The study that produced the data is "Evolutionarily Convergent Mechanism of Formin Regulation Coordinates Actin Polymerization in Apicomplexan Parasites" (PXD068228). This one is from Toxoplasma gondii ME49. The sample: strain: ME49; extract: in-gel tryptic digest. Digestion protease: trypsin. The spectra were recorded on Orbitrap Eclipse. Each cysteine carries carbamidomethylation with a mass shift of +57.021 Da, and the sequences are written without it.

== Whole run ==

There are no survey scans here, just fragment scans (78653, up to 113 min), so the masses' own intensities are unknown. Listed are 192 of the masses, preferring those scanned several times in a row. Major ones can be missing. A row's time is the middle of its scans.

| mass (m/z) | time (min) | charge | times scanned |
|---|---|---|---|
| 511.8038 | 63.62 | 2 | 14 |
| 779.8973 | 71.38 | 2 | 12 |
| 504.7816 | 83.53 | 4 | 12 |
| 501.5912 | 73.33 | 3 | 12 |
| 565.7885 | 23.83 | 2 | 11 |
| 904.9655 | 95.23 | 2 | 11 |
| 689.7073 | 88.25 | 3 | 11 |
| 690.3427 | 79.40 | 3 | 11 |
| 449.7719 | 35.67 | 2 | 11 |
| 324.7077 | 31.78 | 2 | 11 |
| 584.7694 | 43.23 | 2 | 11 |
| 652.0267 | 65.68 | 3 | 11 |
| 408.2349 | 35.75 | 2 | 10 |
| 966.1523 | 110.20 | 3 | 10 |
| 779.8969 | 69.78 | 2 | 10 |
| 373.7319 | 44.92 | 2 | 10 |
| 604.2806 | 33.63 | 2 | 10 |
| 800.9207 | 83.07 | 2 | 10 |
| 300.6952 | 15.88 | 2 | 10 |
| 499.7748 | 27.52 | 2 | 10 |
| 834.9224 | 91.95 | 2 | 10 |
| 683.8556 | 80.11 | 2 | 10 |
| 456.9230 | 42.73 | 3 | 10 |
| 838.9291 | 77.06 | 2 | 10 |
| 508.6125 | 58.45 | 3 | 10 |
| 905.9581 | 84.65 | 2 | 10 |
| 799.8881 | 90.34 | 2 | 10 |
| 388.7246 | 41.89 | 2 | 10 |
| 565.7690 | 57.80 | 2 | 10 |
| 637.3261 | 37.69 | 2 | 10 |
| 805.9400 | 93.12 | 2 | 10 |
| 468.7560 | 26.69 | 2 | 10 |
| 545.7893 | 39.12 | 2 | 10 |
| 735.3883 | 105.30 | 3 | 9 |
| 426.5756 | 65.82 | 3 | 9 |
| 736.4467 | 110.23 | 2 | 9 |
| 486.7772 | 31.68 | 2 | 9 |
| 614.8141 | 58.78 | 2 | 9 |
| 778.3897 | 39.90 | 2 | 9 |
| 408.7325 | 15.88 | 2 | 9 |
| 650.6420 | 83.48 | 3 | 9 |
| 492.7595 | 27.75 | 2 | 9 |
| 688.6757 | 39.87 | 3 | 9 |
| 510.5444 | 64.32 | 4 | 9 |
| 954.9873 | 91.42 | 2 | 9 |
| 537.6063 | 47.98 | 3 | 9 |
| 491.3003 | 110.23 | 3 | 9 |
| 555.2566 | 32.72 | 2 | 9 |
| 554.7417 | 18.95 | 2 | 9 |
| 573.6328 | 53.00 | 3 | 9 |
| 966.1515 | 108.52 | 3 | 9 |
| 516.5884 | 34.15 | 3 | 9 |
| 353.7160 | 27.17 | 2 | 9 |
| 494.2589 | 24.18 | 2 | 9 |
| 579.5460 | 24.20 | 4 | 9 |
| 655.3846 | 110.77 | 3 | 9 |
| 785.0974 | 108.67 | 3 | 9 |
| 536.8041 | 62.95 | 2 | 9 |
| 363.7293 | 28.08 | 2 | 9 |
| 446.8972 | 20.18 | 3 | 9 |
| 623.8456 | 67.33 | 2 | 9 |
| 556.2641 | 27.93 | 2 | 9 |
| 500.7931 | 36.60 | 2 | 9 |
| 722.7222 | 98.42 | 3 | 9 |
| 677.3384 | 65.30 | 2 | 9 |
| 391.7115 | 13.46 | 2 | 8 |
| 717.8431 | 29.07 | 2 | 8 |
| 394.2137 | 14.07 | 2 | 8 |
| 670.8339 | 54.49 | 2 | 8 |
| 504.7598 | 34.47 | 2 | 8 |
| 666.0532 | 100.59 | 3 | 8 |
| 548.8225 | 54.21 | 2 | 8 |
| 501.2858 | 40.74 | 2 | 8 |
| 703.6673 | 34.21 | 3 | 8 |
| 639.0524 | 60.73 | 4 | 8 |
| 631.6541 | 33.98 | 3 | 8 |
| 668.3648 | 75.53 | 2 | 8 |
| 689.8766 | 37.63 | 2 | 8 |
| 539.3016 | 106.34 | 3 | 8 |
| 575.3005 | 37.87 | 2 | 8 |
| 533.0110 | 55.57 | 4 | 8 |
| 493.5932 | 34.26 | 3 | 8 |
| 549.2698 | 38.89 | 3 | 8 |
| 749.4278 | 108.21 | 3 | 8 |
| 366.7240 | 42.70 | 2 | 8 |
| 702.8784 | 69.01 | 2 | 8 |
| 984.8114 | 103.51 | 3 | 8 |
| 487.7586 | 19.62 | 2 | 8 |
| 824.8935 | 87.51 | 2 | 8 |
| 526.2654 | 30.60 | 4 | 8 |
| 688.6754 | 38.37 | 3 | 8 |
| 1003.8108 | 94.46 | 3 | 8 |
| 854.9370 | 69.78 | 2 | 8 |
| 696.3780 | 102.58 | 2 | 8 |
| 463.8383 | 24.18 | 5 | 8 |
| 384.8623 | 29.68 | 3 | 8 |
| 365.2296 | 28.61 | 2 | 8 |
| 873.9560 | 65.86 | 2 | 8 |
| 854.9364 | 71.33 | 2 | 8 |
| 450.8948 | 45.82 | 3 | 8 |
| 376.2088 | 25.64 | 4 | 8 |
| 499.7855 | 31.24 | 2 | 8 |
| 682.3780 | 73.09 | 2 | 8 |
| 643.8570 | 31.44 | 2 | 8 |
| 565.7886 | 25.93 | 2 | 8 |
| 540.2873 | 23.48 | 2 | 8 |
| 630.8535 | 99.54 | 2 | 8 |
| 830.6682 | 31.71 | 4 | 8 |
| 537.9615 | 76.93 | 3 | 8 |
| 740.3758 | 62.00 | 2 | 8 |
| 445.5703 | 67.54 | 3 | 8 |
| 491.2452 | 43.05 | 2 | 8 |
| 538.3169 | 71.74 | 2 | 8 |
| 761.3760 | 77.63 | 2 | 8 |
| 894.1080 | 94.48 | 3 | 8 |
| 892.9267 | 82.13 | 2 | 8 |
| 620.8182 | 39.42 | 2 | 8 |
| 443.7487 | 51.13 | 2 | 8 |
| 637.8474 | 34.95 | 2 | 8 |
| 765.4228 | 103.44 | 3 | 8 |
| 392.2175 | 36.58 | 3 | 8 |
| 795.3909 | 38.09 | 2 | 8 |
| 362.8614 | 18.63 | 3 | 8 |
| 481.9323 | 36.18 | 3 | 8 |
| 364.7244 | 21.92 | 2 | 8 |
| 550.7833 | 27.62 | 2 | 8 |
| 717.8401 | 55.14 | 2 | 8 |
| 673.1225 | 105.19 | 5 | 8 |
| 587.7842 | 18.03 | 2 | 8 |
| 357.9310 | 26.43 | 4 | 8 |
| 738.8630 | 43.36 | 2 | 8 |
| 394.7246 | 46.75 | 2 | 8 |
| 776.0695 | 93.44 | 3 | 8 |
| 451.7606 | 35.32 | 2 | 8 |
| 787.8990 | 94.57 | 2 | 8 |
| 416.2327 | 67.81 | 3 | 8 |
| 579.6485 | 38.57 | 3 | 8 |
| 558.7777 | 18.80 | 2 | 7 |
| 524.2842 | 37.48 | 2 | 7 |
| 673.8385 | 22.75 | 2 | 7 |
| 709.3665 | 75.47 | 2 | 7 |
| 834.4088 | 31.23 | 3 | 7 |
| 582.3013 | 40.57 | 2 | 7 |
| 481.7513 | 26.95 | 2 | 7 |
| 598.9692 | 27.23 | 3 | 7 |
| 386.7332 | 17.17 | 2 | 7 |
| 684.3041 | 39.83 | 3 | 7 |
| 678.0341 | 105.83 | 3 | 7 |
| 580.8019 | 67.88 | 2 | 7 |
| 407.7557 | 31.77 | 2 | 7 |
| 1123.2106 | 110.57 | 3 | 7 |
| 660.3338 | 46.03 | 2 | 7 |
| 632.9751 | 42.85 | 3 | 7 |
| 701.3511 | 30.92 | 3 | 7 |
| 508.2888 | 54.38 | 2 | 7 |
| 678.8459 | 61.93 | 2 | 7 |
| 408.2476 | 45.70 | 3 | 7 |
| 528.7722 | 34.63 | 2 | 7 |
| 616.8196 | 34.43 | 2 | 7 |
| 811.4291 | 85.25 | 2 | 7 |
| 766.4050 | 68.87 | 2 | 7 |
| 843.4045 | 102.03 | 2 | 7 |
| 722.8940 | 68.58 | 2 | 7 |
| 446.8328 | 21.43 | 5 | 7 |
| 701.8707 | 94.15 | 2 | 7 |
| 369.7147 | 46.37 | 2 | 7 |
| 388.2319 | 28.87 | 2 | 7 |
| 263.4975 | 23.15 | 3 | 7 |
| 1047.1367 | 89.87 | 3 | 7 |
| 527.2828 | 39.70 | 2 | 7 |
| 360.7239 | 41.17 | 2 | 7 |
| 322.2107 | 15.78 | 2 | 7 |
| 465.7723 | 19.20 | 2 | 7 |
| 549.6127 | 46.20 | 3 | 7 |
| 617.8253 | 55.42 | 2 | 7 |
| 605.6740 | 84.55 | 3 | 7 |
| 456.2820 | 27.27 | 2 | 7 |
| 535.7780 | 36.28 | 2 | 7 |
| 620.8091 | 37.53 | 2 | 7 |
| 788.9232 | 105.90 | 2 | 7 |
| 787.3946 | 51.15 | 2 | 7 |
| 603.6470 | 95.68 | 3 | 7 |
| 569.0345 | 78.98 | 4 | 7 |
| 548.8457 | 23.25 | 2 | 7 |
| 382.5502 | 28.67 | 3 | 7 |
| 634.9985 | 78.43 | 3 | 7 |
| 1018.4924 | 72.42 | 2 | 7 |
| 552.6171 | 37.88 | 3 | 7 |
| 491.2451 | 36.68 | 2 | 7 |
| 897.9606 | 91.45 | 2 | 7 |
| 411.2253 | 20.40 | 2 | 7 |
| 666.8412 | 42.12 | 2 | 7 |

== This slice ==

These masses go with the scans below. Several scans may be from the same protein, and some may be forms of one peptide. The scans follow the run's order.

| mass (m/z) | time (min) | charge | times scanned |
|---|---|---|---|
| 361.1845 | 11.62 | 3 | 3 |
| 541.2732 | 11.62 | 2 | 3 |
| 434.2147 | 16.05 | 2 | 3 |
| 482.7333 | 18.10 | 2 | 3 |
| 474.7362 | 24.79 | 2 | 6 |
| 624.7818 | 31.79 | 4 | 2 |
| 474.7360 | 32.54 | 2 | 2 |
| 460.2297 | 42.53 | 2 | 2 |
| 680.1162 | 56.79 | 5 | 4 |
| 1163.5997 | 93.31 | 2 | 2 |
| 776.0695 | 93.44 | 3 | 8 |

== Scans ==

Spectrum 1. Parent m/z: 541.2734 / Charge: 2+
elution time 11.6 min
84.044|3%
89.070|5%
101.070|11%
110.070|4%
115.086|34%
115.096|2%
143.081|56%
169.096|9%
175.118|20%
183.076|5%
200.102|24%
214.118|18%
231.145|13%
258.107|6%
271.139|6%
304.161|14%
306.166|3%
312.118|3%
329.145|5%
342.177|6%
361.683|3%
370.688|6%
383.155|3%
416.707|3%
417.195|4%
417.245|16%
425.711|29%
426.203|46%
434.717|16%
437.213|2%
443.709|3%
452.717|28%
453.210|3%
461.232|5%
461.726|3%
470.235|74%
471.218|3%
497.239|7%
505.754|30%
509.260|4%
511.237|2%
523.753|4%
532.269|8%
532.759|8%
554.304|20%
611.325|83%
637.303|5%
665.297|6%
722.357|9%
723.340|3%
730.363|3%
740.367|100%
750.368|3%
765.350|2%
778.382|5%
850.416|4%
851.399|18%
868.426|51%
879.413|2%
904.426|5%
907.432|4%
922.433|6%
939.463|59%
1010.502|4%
Labelled peaks: 84.044 imm(E-H2O), 101.070 imm(Q), 110.070 imm(H), 115.086 a2, 143.081 b2, 175.118 y1, 200.102 int AQ, 214.118 b3, 258.107 int QE, 271.139 int AAQ, 304.161 y2, 306.166 y5^2, 329.145 int AQE, 342.177 b4, 361.683 y6-H2O^2, 370.688 y6^2, 417.245 y3, 425.711 y7-H2O^2, 426.203 y7-NH3^2, 434.717 y7^2, 437.213 int EGHL, 453.210 b5-H2O, 461.232 y8-H2O^2, 461.726 y8-NH3^2, 470.235 y8^2, 471.218 b5, 497.239 y9-NH3^2, 505.754 y9^2, 532.269 p-H2O^2, 532.759 p-NH3^2, 554.304 y4, 611.325 y5, 637.303 a7, 665.297 b7, 722.357 y6-H2O, 723.340 y6-NH3, 740.367 y6, 778.382 b8, 850.416 y7-H2O, 851.399 y7-NH3, 868.426 y7, 907.432 b9, 922.433 y8-NH3, 939.463 y8, 1010.502 y9
Suggested sequence: AAAQEGHLER
Reliability: 99%

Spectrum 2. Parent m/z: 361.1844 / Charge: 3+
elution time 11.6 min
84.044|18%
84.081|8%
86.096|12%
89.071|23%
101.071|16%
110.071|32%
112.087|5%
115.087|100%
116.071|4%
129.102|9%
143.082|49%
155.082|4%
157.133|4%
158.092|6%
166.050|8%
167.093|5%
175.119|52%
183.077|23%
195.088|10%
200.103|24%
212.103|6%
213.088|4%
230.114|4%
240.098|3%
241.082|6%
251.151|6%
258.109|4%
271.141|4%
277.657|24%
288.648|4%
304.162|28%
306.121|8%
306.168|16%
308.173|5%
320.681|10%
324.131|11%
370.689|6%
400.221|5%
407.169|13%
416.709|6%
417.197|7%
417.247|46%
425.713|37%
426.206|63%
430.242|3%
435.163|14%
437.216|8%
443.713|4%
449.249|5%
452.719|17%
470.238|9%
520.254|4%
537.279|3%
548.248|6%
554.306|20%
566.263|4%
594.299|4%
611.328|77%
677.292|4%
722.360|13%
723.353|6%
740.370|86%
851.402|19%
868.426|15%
The same neutral mass as scan 1, in a different charge state and at about the same time. Shared peaks include scan 1's y3, y4, y5, y5^2, y6, y6^2, y7 and y8^2.
Labelled peaks: 84.044 imm(E-H2O), 86.096 imm(L/I), 101.071 imm(Q), 110.071 imm(H), 112.087 imm(R-NH3), 115.087 a2, 143.082 b2, 158.092 y1-NH3, 167.093 int GH-CO, 175.119 y1, 195.088 int GH, 200.103 int AQ, 230.114 int QE-CO, 240.098 int QE-H2O, 251.151 int HL, 258.109 int QE, 271.141 int AAQ, 277.657 y4^2, 304.162 y2, 306.121 int EGH-H2O, 306.168 y5^2, 308.173 int GHL, 324.131 int EGH, 370.689 y6^2, 400.221 y3-NH3, 417.247 y3, 425.713 y7-H2O^2, 426.206 y7-NH3^2, 437.216 int EGHL, 470.238 y8^2, 537.279 y4-NH3, 554.306 y4, 594.299 y5-NH3, 611.328 y5, 722.360 y6-H2O, 740.370 y6, 851.402 y7-NH3, 868.426 y7
Suggested sequence: AAAQEGHLER
Reliability: 99%

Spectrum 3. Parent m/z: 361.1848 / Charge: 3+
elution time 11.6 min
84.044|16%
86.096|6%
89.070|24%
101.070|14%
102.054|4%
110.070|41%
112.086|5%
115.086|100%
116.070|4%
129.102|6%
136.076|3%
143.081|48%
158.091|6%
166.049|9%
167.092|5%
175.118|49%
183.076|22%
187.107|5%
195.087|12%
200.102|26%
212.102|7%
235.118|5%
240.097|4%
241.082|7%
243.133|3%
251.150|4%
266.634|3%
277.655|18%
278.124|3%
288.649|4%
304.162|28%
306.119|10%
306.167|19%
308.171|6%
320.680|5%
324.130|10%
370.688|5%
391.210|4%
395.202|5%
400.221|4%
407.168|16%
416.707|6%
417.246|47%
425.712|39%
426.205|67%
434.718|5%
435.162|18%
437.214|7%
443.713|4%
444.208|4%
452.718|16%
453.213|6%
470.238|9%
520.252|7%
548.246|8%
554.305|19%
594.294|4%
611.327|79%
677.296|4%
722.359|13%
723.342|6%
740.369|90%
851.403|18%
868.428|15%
Same neutral mass as scan 1, at another charge and at about the same time. The peaks in common include scan 1's y4, y5, y5^2, y6, y6^2, y7, y7^2 and y8^2.
Labelled peaks: 84.044 imm(E-H2O), 86.096 imm(L/I), 101.070 imm(Q), 102.054 imm(E), 110.070 imm(H), 112.086 imm(R-NH3), 115.086 a2, 143.081 b2, 158.091 y1-NH3, 167.092 int GH-CO, 175.118 y1, 195.087 int GH, 200.102 int AQ, 243.133 int LE, 251.150 int HL, 277.655 y4^2, 304.162 y2, 306.119 int EGH-H2O, 306.167 y5^2, 308.171 int GHL, 324.130 int EGH, 370.688 y6^2, 400.221 y3-NH3, 417.246 y3, 425.712 y7-H2O^2, 426.205 y7-NH3^2, 434.718 y7^2, 437.214 int EGHL, 453.213 b5-H2O, 470.238 y8^2, 554.305 y4, 594.294 y5-NH3, 611.327 y5, 722.359 y6-H2O, 723.342 y6-NH3, 740.369 y6, 851.403 y7-NH3, 868.428 y7
Suggested sequence: AAAQEGHLER
Reliability: 99%

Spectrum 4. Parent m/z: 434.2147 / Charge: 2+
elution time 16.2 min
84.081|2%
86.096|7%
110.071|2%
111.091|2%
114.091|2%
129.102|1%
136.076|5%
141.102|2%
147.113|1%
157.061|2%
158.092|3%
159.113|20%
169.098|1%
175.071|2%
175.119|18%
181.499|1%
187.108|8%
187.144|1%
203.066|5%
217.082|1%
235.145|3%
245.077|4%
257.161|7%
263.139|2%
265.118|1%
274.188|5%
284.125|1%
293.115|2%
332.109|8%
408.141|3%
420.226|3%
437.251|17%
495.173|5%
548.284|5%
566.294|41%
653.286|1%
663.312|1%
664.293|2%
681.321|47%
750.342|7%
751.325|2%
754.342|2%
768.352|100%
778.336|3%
Labelled peaks: 136.076 imm(Y), 158.092 y1-NH3, 159.113 a2, 169.098 b2-H2O, 175.071 int SD-CO, 175.119 y1, 187.108 b2, 203.066 int SD, 217.082 int DE-CO, 235.145 int YV-CO, 245.077 int DE, 257.161 y2-NH3, 263.139 int YV, 265.118 int EY-CO, 274.188 y2, 284.125 b3-H2O, 293.115 int EY, 332.109 int SDE, 408.141 int DEY, 420.226 y3-NH3, 437.251 y3, 495.173 int SDEY, 548.284 y4-H2O, 566.294 y4, 663.312 y5-H2O, 664.293 y5-NH3, 681.321 y5, 750.342 y6-H2O, 751.325 y6-NH3, 768.352 y6
Suggested sequence: VSDEYVR
Reliability: 99%

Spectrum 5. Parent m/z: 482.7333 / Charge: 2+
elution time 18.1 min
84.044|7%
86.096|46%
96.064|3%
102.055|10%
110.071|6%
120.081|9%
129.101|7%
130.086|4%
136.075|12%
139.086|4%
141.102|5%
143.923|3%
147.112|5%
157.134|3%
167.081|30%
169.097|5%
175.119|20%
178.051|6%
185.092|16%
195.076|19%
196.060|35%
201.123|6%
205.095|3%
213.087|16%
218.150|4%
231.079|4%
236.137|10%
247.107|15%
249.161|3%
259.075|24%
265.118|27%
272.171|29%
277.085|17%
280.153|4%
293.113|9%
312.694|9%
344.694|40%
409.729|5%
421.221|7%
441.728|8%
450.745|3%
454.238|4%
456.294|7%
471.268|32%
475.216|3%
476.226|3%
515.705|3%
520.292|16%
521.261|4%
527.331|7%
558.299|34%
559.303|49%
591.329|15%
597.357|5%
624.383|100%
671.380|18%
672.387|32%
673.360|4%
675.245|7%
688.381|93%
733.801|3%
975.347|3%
Labelled peaks: 84.044 imm(E-H2O), 102.055 a1, 175.119 y1, 213.087 b2-CH4SO, 259.075 b2-H2O, 277.085 b2, 312.694 y6-CH4SO^2, 344.694 y6^2, 421.221 y3, 456.294 y4-CH4SO, 520.292 y4, 527.331 y5-CH4SO, 591.329 y5, 624.383 y6-CH4SO, 688.381 y6
Suggested sequence: EM[+15.9949]PAVM[+15.9949]VR
Reliability: 99%

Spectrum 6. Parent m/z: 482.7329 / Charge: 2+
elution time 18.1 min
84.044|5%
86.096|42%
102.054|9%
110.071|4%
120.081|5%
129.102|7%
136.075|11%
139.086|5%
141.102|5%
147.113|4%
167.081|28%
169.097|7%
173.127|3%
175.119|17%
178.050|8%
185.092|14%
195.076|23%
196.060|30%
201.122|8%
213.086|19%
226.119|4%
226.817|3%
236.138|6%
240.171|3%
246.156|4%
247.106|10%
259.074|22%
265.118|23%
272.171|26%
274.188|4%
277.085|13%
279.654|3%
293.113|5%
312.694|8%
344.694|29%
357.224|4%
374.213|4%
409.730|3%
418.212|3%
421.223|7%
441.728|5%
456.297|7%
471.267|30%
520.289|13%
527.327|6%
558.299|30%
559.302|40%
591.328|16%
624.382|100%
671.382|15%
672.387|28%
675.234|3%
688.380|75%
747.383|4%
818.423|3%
The same precursor as scan 5 and at about the same time. Shared peaks include scan 5's b2, y1, y3, y4, y5, y6 and y6^2.
Labelled peaks: 84.044 imm(E-H2O), 102.054 a1, 175.119 y1, 213.086 b2-CH4SO, 259.074 b2-H2O, 274.188 y2, 277.085 b2, 312.694 y6-CH4SO^2, 344.694 y6^2, 357.224 y3-CH4SO, 418.212 y7^2, 421.223 y3, 520.289 y4, 527.327 y5-CH4SO, 591.328 y5, 624.382 y6-CH4SO, 688.380 y6
Suggested sequence: EM[+15.9949]PAVM[+15.9949]VR
Reliability: 99%
Probably mixed in: EYISPQAR/2 at m/z 482.25, with 246.156 y2, 293.113 b2, 374.213 y3, 471.267 y4, 558.299 y5, 671.382 y6

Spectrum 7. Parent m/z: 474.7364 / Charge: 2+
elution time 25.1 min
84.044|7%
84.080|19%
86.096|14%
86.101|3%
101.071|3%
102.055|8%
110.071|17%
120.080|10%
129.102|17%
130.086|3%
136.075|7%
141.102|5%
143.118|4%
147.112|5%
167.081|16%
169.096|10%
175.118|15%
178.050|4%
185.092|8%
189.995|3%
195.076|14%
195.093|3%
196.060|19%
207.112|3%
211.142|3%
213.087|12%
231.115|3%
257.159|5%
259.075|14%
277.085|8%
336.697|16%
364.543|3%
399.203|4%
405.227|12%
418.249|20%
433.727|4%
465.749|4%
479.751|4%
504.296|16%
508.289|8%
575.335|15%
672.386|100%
Against scan 6, the neutral mass is about 15.99 Da lighter. Recurring here: scan 6's b2 and y1. Moved by the same mass, divided by the ion's charge: that scan's y3 to 405.227, y4 to 504.296, y5 to 575.335, y6 to 672.386, y6^2 to 336.697.
Labelled peaks: 84.044 imm(E-H2O), 102.055 a1, 141.102 int PA-CO, 169.096 int PA, 175.118 y1, 213.087 b2-CH4SO, 231.115 int VM, 257.159 y2-NH3, 259.075 b2-H2O, 277.085 b2, 336.697 y6^2, 399.203 int PAVM, 405.227 y3, 504.296 y4, 575.335 y5, 672.386 y6
Suggested sequence: EM[+15.9949]PAVMVR
Reliability: 99%

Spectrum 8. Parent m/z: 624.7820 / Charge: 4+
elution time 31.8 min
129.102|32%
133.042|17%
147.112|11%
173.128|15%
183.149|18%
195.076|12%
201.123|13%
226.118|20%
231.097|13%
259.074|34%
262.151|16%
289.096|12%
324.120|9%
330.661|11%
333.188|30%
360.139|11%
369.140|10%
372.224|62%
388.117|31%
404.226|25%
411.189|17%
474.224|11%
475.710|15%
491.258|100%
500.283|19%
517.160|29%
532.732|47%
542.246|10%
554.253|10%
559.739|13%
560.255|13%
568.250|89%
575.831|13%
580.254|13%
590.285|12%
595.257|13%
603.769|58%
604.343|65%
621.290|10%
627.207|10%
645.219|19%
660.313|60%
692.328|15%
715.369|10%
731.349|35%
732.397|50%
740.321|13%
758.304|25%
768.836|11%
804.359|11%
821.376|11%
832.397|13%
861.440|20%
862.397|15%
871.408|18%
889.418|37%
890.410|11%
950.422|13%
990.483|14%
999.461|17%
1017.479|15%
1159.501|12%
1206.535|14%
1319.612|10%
Labelled peaks: 129.102 y1-H2O, 133.042 imm(C(cam)), 147.112 y1, 226.118 int PQ, 289.096 int CGA, 330.661 y6^2, 372.224 y3, 411.189 b7^2, 474.224 b4, 475.710 b8^2, 500.283 y5, 532.732 b9^2, 559.739 b10-NH3^2, 568.250 b10^2, 580.254 y12-H2O^2, 595.257 b11-NH3^2, 603.769 b11^2, 621.290 b5, 660.313 y6, 692.328 b6, 731.349 y7, 740.321 b13^2, 768.836 b14^2, 804.359 b15^2, 821.376 b7, 832.397 y8, 871.408 y9-H2O, 889.418 y9, 999.461 y11-H2O, 1017.479 y11, 1159.501 y12-H2O, 1206.535 b11, 1319.612 b12
Suggested sequence: AHHQFAEENAALCGAGTACGAPQK
Reliability: 99%

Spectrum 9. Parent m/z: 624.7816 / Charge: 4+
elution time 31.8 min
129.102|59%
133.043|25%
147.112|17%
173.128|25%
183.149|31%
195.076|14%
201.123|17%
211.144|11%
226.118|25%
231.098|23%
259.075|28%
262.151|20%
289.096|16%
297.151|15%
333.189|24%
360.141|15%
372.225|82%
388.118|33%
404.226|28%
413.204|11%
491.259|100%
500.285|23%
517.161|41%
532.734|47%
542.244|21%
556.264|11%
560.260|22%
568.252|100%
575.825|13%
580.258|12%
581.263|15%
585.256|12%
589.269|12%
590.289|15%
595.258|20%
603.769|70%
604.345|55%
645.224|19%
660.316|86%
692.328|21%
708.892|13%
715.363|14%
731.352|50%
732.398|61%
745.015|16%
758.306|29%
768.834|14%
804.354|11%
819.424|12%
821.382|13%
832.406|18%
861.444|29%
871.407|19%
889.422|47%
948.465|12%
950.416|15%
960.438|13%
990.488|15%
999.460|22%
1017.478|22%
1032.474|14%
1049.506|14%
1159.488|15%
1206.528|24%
The same precursor as scan 8 and at about the same time. The peaks in common include that scan's y1, y3, y5, y6, y7, y8, y9 and y11.
Labelled peaks: 129.102 y1-H2O, 133.043 imm(C(cam)), 147.112 y1, 226.118 int PQ, 289.096 int CGA, 372.225 y3, 500.285 y5, 532.734 b9^2, 568.252 b10^2, 580.258 y12-H2O^2, 589.269 y12^2, 595.258 b11-NH3^2, 603.769 b11^2, 660.316 y6, 692.328 b6, 731.352 y7, 768.834 b14^2, 804.354 b15^2, 821.382 b7, 832.406 y8, 871.407 y9-H2O, 889.422 y9, 950.416 b8, 999.460 y11-H2O, 1017.478 y11, 1159.488 y12-H2O, 1206.528 b11
Suggested sequence: AHHQFAEENAALCGAGTACGAPQK
Reliability: 99%

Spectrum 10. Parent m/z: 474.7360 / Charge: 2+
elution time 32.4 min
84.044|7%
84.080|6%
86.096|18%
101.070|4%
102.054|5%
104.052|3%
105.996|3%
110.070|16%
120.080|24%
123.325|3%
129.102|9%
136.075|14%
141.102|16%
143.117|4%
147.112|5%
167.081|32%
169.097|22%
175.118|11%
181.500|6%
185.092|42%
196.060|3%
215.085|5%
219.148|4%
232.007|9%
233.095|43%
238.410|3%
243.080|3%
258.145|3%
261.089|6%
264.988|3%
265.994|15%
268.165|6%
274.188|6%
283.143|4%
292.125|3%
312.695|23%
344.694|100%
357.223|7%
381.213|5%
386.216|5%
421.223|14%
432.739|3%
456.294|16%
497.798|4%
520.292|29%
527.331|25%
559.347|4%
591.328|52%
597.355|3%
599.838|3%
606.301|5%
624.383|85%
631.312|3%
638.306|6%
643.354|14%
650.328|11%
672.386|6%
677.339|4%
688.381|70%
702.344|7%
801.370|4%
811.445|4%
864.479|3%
Against scan 6, this peptide measures about 15.99 Da lighter. Recurring here: scan 6's y1, y2, y3, y4, y5, y6 and y6^2. Shifted by that mass: that scan's b2 to 261.089.
Labelled peaks: 84.044 imm(E-H2O), 102.054 a1, 104.052 imm(M), 175.118 y1, 233.095 a2, 243.080 b2-H2O, 261.089 b2, 268.165 int PAV, 274.188 y2, 312.695 y6-CH4SO^2, 344.694 y6^2, 357.223 y3-CH4SO, 421.223 y3, 456.294 y4-CH4SO, 520.292 y4, 527.331 y5-CH4SO, 591.328 y5, 624.383 y6-CH4SO, 688.381 y6
Suggested sequence: EMPAVM[+15.9949]VR
Reliability: 99%

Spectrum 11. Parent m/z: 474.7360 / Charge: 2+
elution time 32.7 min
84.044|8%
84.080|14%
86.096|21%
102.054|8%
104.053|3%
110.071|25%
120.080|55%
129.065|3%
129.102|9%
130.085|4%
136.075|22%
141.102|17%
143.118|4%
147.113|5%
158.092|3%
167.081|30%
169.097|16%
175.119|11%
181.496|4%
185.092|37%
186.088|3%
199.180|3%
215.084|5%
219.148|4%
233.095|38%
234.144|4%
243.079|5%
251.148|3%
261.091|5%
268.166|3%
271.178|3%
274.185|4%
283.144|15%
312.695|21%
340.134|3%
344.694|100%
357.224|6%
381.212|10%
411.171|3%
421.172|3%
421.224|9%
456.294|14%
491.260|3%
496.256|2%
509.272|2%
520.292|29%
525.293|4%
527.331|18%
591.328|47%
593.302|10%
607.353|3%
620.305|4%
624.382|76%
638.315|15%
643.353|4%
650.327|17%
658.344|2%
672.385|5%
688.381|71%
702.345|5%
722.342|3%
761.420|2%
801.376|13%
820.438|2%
The same precursor as scan 10 and at about the same time. Recurring here: scan 10's b2, y1, y2, y3, y4, y5, y6 and y6^2.
Labelled peaks: 84.044 imm(E-H2O), 102.054 a1, 104.053 imm(M), 158.092 y1-NH3, 175.119 y1, 233.095 a2, 243.079 b2-H2O, 261.091 b2, 268.166 int PAV, 274.185 y2, 312.695 y6-CH4SO^2, 340.134 b3-H2O, 344.694 y6^2, 357.224 y3-CH4SO, 411.171 b4-H2O, 421.224 y3, 456.294 y4-CH4SO, 520.292 y4, 527.331 y5-CH4SO, 591.328 y5, 624.382 y6-CH4SO, 688.381 y6
Suggested sequence: EMPAVM[+15.9949]VR
Reliability: 99%
Probably mixed in: FYEQFSK/2 at m/z 474.73, with 147.113 y1, 234.144 y2, 381.212 y3, 509.272 y4, 638.315 y5, 801.376 y6

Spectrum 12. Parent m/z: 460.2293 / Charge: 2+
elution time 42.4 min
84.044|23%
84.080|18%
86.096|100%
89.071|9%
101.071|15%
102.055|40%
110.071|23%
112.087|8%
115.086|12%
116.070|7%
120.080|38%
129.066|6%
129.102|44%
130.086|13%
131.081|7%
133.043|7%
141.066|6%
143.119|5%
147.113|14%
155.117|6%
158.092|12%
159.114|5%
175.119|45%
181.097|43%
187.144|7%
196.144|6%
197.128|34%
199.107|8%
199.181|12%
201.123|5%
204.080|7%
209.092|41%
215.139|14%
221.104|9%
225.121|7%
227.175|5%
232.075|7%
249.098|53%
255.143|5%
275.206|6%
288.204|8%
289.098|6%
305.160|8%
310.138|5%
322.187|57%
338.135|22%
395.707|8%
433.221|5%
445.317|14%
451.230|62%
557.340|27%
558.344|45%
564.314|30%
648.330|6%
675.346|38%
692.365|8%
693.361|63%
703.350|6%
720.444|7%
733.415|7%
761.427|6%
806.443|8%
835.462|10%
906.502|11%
Labelled peaks: 84.044 imm(E-H2O), 86.096 imm(L/I), 102.055 a1, 112.087 imm(R-NH3), 120.080 imm(F), 158.092 y1-NH3, 175.119 y1, 199.107 a2, 209.092 b2-H2O, 305.160 y2-NH3, 322.187 y2, 338.135 b3-H2O, 395.707 y6^2, 433.221 y3-H2O, 451.230 y3, 564.314 y4, 675.346 y5-H2O, 693.361 y5
Suggested sequence: EPEIEFR
Reliability: 99%

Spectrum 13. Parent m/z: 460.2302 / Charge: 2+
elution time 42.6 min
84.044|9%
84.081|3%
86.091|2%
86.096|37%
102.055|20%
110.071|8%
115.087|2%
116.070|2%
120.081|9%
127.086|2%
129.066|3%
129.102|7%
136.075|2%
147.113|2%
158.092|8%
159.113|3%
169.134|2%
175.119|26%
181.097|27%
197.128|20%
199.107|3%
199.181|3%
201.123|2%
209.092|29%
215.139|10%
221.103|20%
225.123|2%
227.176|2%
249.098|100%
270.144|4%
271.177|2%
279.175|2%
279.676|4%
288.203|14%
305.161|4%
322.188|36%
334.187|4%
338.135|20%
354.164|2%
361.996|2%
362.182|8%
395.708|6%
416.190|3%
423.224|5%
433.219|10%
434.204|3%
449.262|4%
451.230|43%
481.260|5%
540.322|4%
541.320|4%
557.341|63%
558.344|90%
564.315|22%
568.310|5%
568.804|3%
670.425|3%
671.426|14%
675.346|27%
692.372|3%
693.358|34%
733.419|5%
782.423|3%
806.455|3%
The same precursor as scan 12 and at about the same time. The peaks in common include scan 12's y1, y2, y3, y4, y5 and y6^2.
Labelled peaks: 84.044 imm(E-H2O), 86.096 imm(L/I), 102.055 a1, 120.081 imm(F), 158.092 y1-NH3, 175.119 y1, 199.107 a2, 209.092 b2-H2O, 305.161 y2-NH3, 322.188 y2, 338.135 b3-H2O, 395.708 y6^2, 433.219 y3-H2O, 434.204 y3-NH3, 451.230 y3, 564.315 y4, 675.346 y5-H2O, 693.358 y5
Suggested sequence: EPEIEFR
Reliability: 99%

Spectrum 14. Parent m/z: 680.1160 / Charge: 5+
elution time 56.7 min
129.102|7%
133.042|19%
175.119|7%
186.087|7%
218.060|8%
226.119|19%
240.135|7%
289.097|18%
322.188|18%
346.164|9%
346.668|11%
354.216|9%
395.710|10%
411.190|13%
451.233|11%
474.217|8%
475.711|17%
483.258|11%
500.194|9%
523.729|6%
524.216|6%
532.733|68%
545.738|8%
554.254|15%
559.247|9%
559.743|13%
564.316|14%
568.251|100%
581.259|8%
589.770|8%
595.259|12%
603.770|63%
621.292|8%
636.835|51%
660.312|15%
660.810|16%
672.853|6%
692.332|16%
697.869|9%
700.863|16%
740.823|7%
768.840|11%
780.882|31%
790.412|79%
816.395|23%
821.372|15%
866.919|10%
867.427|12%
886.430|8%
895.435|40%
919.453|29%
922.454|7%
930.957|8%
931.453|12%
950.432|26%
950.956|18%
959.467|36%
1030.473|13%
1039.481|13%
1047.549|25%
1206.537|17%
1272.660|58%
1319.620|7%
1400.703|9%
Against scan 8, this peptide measures about 900.44 Da heavier. Recurring here: that scan's b7^2, b8^2, b9^2, b10^2, b11, b11^2, b12 and b14^2. Shifted by that mass, divided by the ion's charge: scan 8's y1 to 1047.549 (y8 here), y3 to 1272.660 (y10 here), y6^2 to 780.882 (y13^2 here).
Labelled peaks: 133.042 imm(C(cam)), 175.119 y1, 186.087 int NA, 218.060 int CG, 226.119 y3^2, 289.097 int CGA, 322.188 y2, 346.164 b3, 346.668 b6^2, 354.216 int PQK, 395.710 y6^2, 411.190 b7^2, 451.233 y3, 475.711 b8^2, 483.258 int PQKE, 523.729 b9-H2O^2, 524.216 b9-NH3^2, 532.733 b9^2, 559.247 b10-H2O^2, 559.743 b10-NH3^2, 564.316 y4, 568.251 b10^2, 595.259 b11-NH3^2, 603.770 b11^2, 621.292 b5, 636.835 y10^2, 660.312 b12^2, 660.810 b12^2+i, 692.332 b6, 700.863 y12^2, 768.840 b14^2, 780.882 y13^2, 790.412 y6, 816.395 y14^2, 821.372 b7, 866.919 y15^2, 867.427 y15^2+i, 886.430 y16-H2O^2, 895.435 y16^2, 919.453 y7, 930.957 y17^2, 931.453 y17^2+i, 950.956 y18-NH3^2, 959.467 y18^2, 1030.473 y19-H2O^2, 1039.481 y19^2, 1047.549 y8, 1206.537 b11, 1272.660 y10, 1319.620 b12
Suggested sequence: AHHQFAEENAALCGAGTACGAPQKEPEIEFR
Reliability: 99%

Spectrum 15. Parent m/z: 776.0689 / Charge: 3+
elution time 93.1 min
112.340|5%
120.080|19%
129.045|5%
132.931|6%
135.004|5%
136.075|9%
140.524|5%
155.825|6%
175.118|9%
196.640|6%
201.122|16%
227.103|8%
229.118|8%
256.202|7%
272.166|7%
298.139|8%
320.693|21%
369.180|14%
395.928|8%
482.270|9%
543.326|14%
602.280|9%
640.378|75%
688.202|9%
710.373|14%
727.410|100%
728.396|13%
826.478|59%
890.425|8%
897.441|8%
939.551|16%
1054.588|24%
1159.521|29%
Labelled peaks: 120.080 imm(F), 175.118 y1, 201.122 a2, 227.103 int PE, 229.118 b2, 272.166 y5^2, 298.139 int PEA, 320.693 y6^2, 369.180 int PEAA, 543.326 y5, 640.378 y6, 710.373 b7, 727.410 y7, 826.478 y8, 1054.588 y10
Suggested sequence: EVPEAAITEQGFDIVSPPGTLR
Reliability: 90%

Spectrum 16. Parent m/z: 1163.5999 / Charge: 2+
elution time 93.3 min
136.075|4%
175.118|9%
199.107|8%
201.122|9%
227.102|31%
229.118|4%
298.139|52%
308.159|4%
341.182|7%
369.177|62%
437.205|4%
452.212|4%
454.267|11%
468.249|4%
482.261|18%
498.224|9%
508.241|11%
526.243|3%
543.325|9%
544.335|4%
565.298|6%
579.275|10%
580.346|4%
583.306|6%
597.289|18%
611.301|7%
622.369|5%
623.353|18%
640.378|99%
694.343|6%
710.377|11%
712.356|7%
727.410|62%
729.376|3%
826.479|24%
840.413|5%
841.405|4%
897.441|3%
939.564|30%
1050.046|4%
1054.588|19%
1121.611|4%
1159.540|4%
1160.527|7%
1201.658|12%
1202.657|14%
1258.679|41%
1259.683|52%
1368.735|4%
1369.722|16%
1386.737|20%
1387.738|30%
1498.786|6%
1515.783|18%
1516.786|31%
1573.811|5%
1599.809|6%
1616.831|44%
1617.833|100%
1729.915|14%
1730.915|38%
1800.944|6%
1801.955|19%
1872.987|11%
The same neutral mass as scan 15, at another charge and at about the same time. The peaks in common include scan 15's b2, b7, y1, y5, y6, y7, y8 and y10.
Labelled peaks: 175.118 y1, 199.107 int PE-CO, 201.122 a2, 227.102 int PE, 229.118 b2, 298.139 int PEA, 308.159 b3-H2O, 369.177 int PEAA, 437.205 b4-H2O, 482.261 int PEAAI, 508.241 b5-H2O, 543.325 y5, 579.275 b6-H2O, 583.306 int PEAAIT, 597.289 b6, 622.369 y6-H2O, 623.353 y6-NH3, 640.378 y6, 710.377 b7, 727.410 y7, 826.479 y8, 939.564 y9, 1054.588 y10, 1201.658 y11, 1202.657 y11+i, 1258.679 y12, 1259.683 y12+i, 1368.735 y13-H2O, 1369.722 y13-NH3, 1386.737 y13, 1387.738 y13+i, 1515.783 y14, 1516.786 y14+i, 1616.831 y15, 1729.915 y16, 1800.944 y17
Suggested sequence: EVPEAAITEQGFDIVSPPGTLR
Reliability: 99%

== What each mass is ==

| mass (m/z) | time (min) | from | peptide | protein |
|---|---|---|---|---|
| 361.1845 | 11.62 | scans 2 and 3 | AAAQEGHLER | IMC6 |
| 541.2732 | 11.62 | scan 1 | AAAQEGHLER | IMC6 |
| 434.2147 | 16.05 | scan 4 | VSDEYVR | IMC6 |
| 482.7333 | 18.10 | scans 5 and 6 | EM[+15.9949]PAVM[+15.9949]VR | IMC6 |
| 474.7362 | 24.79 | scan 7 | EM[+15.9949]PAVMVR | IMC6 |
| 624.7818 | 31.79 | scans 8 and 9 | AHHQFAEENAALCGAGTACGAPQK | IMC6 |
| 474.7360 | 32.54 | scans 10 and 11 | EMPAVM[+15.9949]VR | IMC6 |
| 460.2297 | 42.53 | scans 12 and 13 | EPEIEFR | IMC6 |
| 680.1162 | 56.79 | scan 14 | AHHQFAEENAALCGAGTACGAPQKEPEIEFR | IMC6 |
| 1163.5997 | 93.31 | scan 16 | EVPEAAITEQGFDIVSPPGTLR | IMC6 |
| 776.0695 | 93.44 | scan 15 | EVPEAAITEQGFDIVSPPGTLR | IMC6 |

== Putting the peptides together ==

- Scans 1, 2, 3, 4, 5, 6, 7, 8, 9, 10, 11, 12, 13, 14, 15 and 16: 7 peptides of Alveolin domain containing intermediate filament IMC6 (IMC6, S8F8Q1). These scans cover residues 309-316, 318-377 and 387-396 of its 444 residues.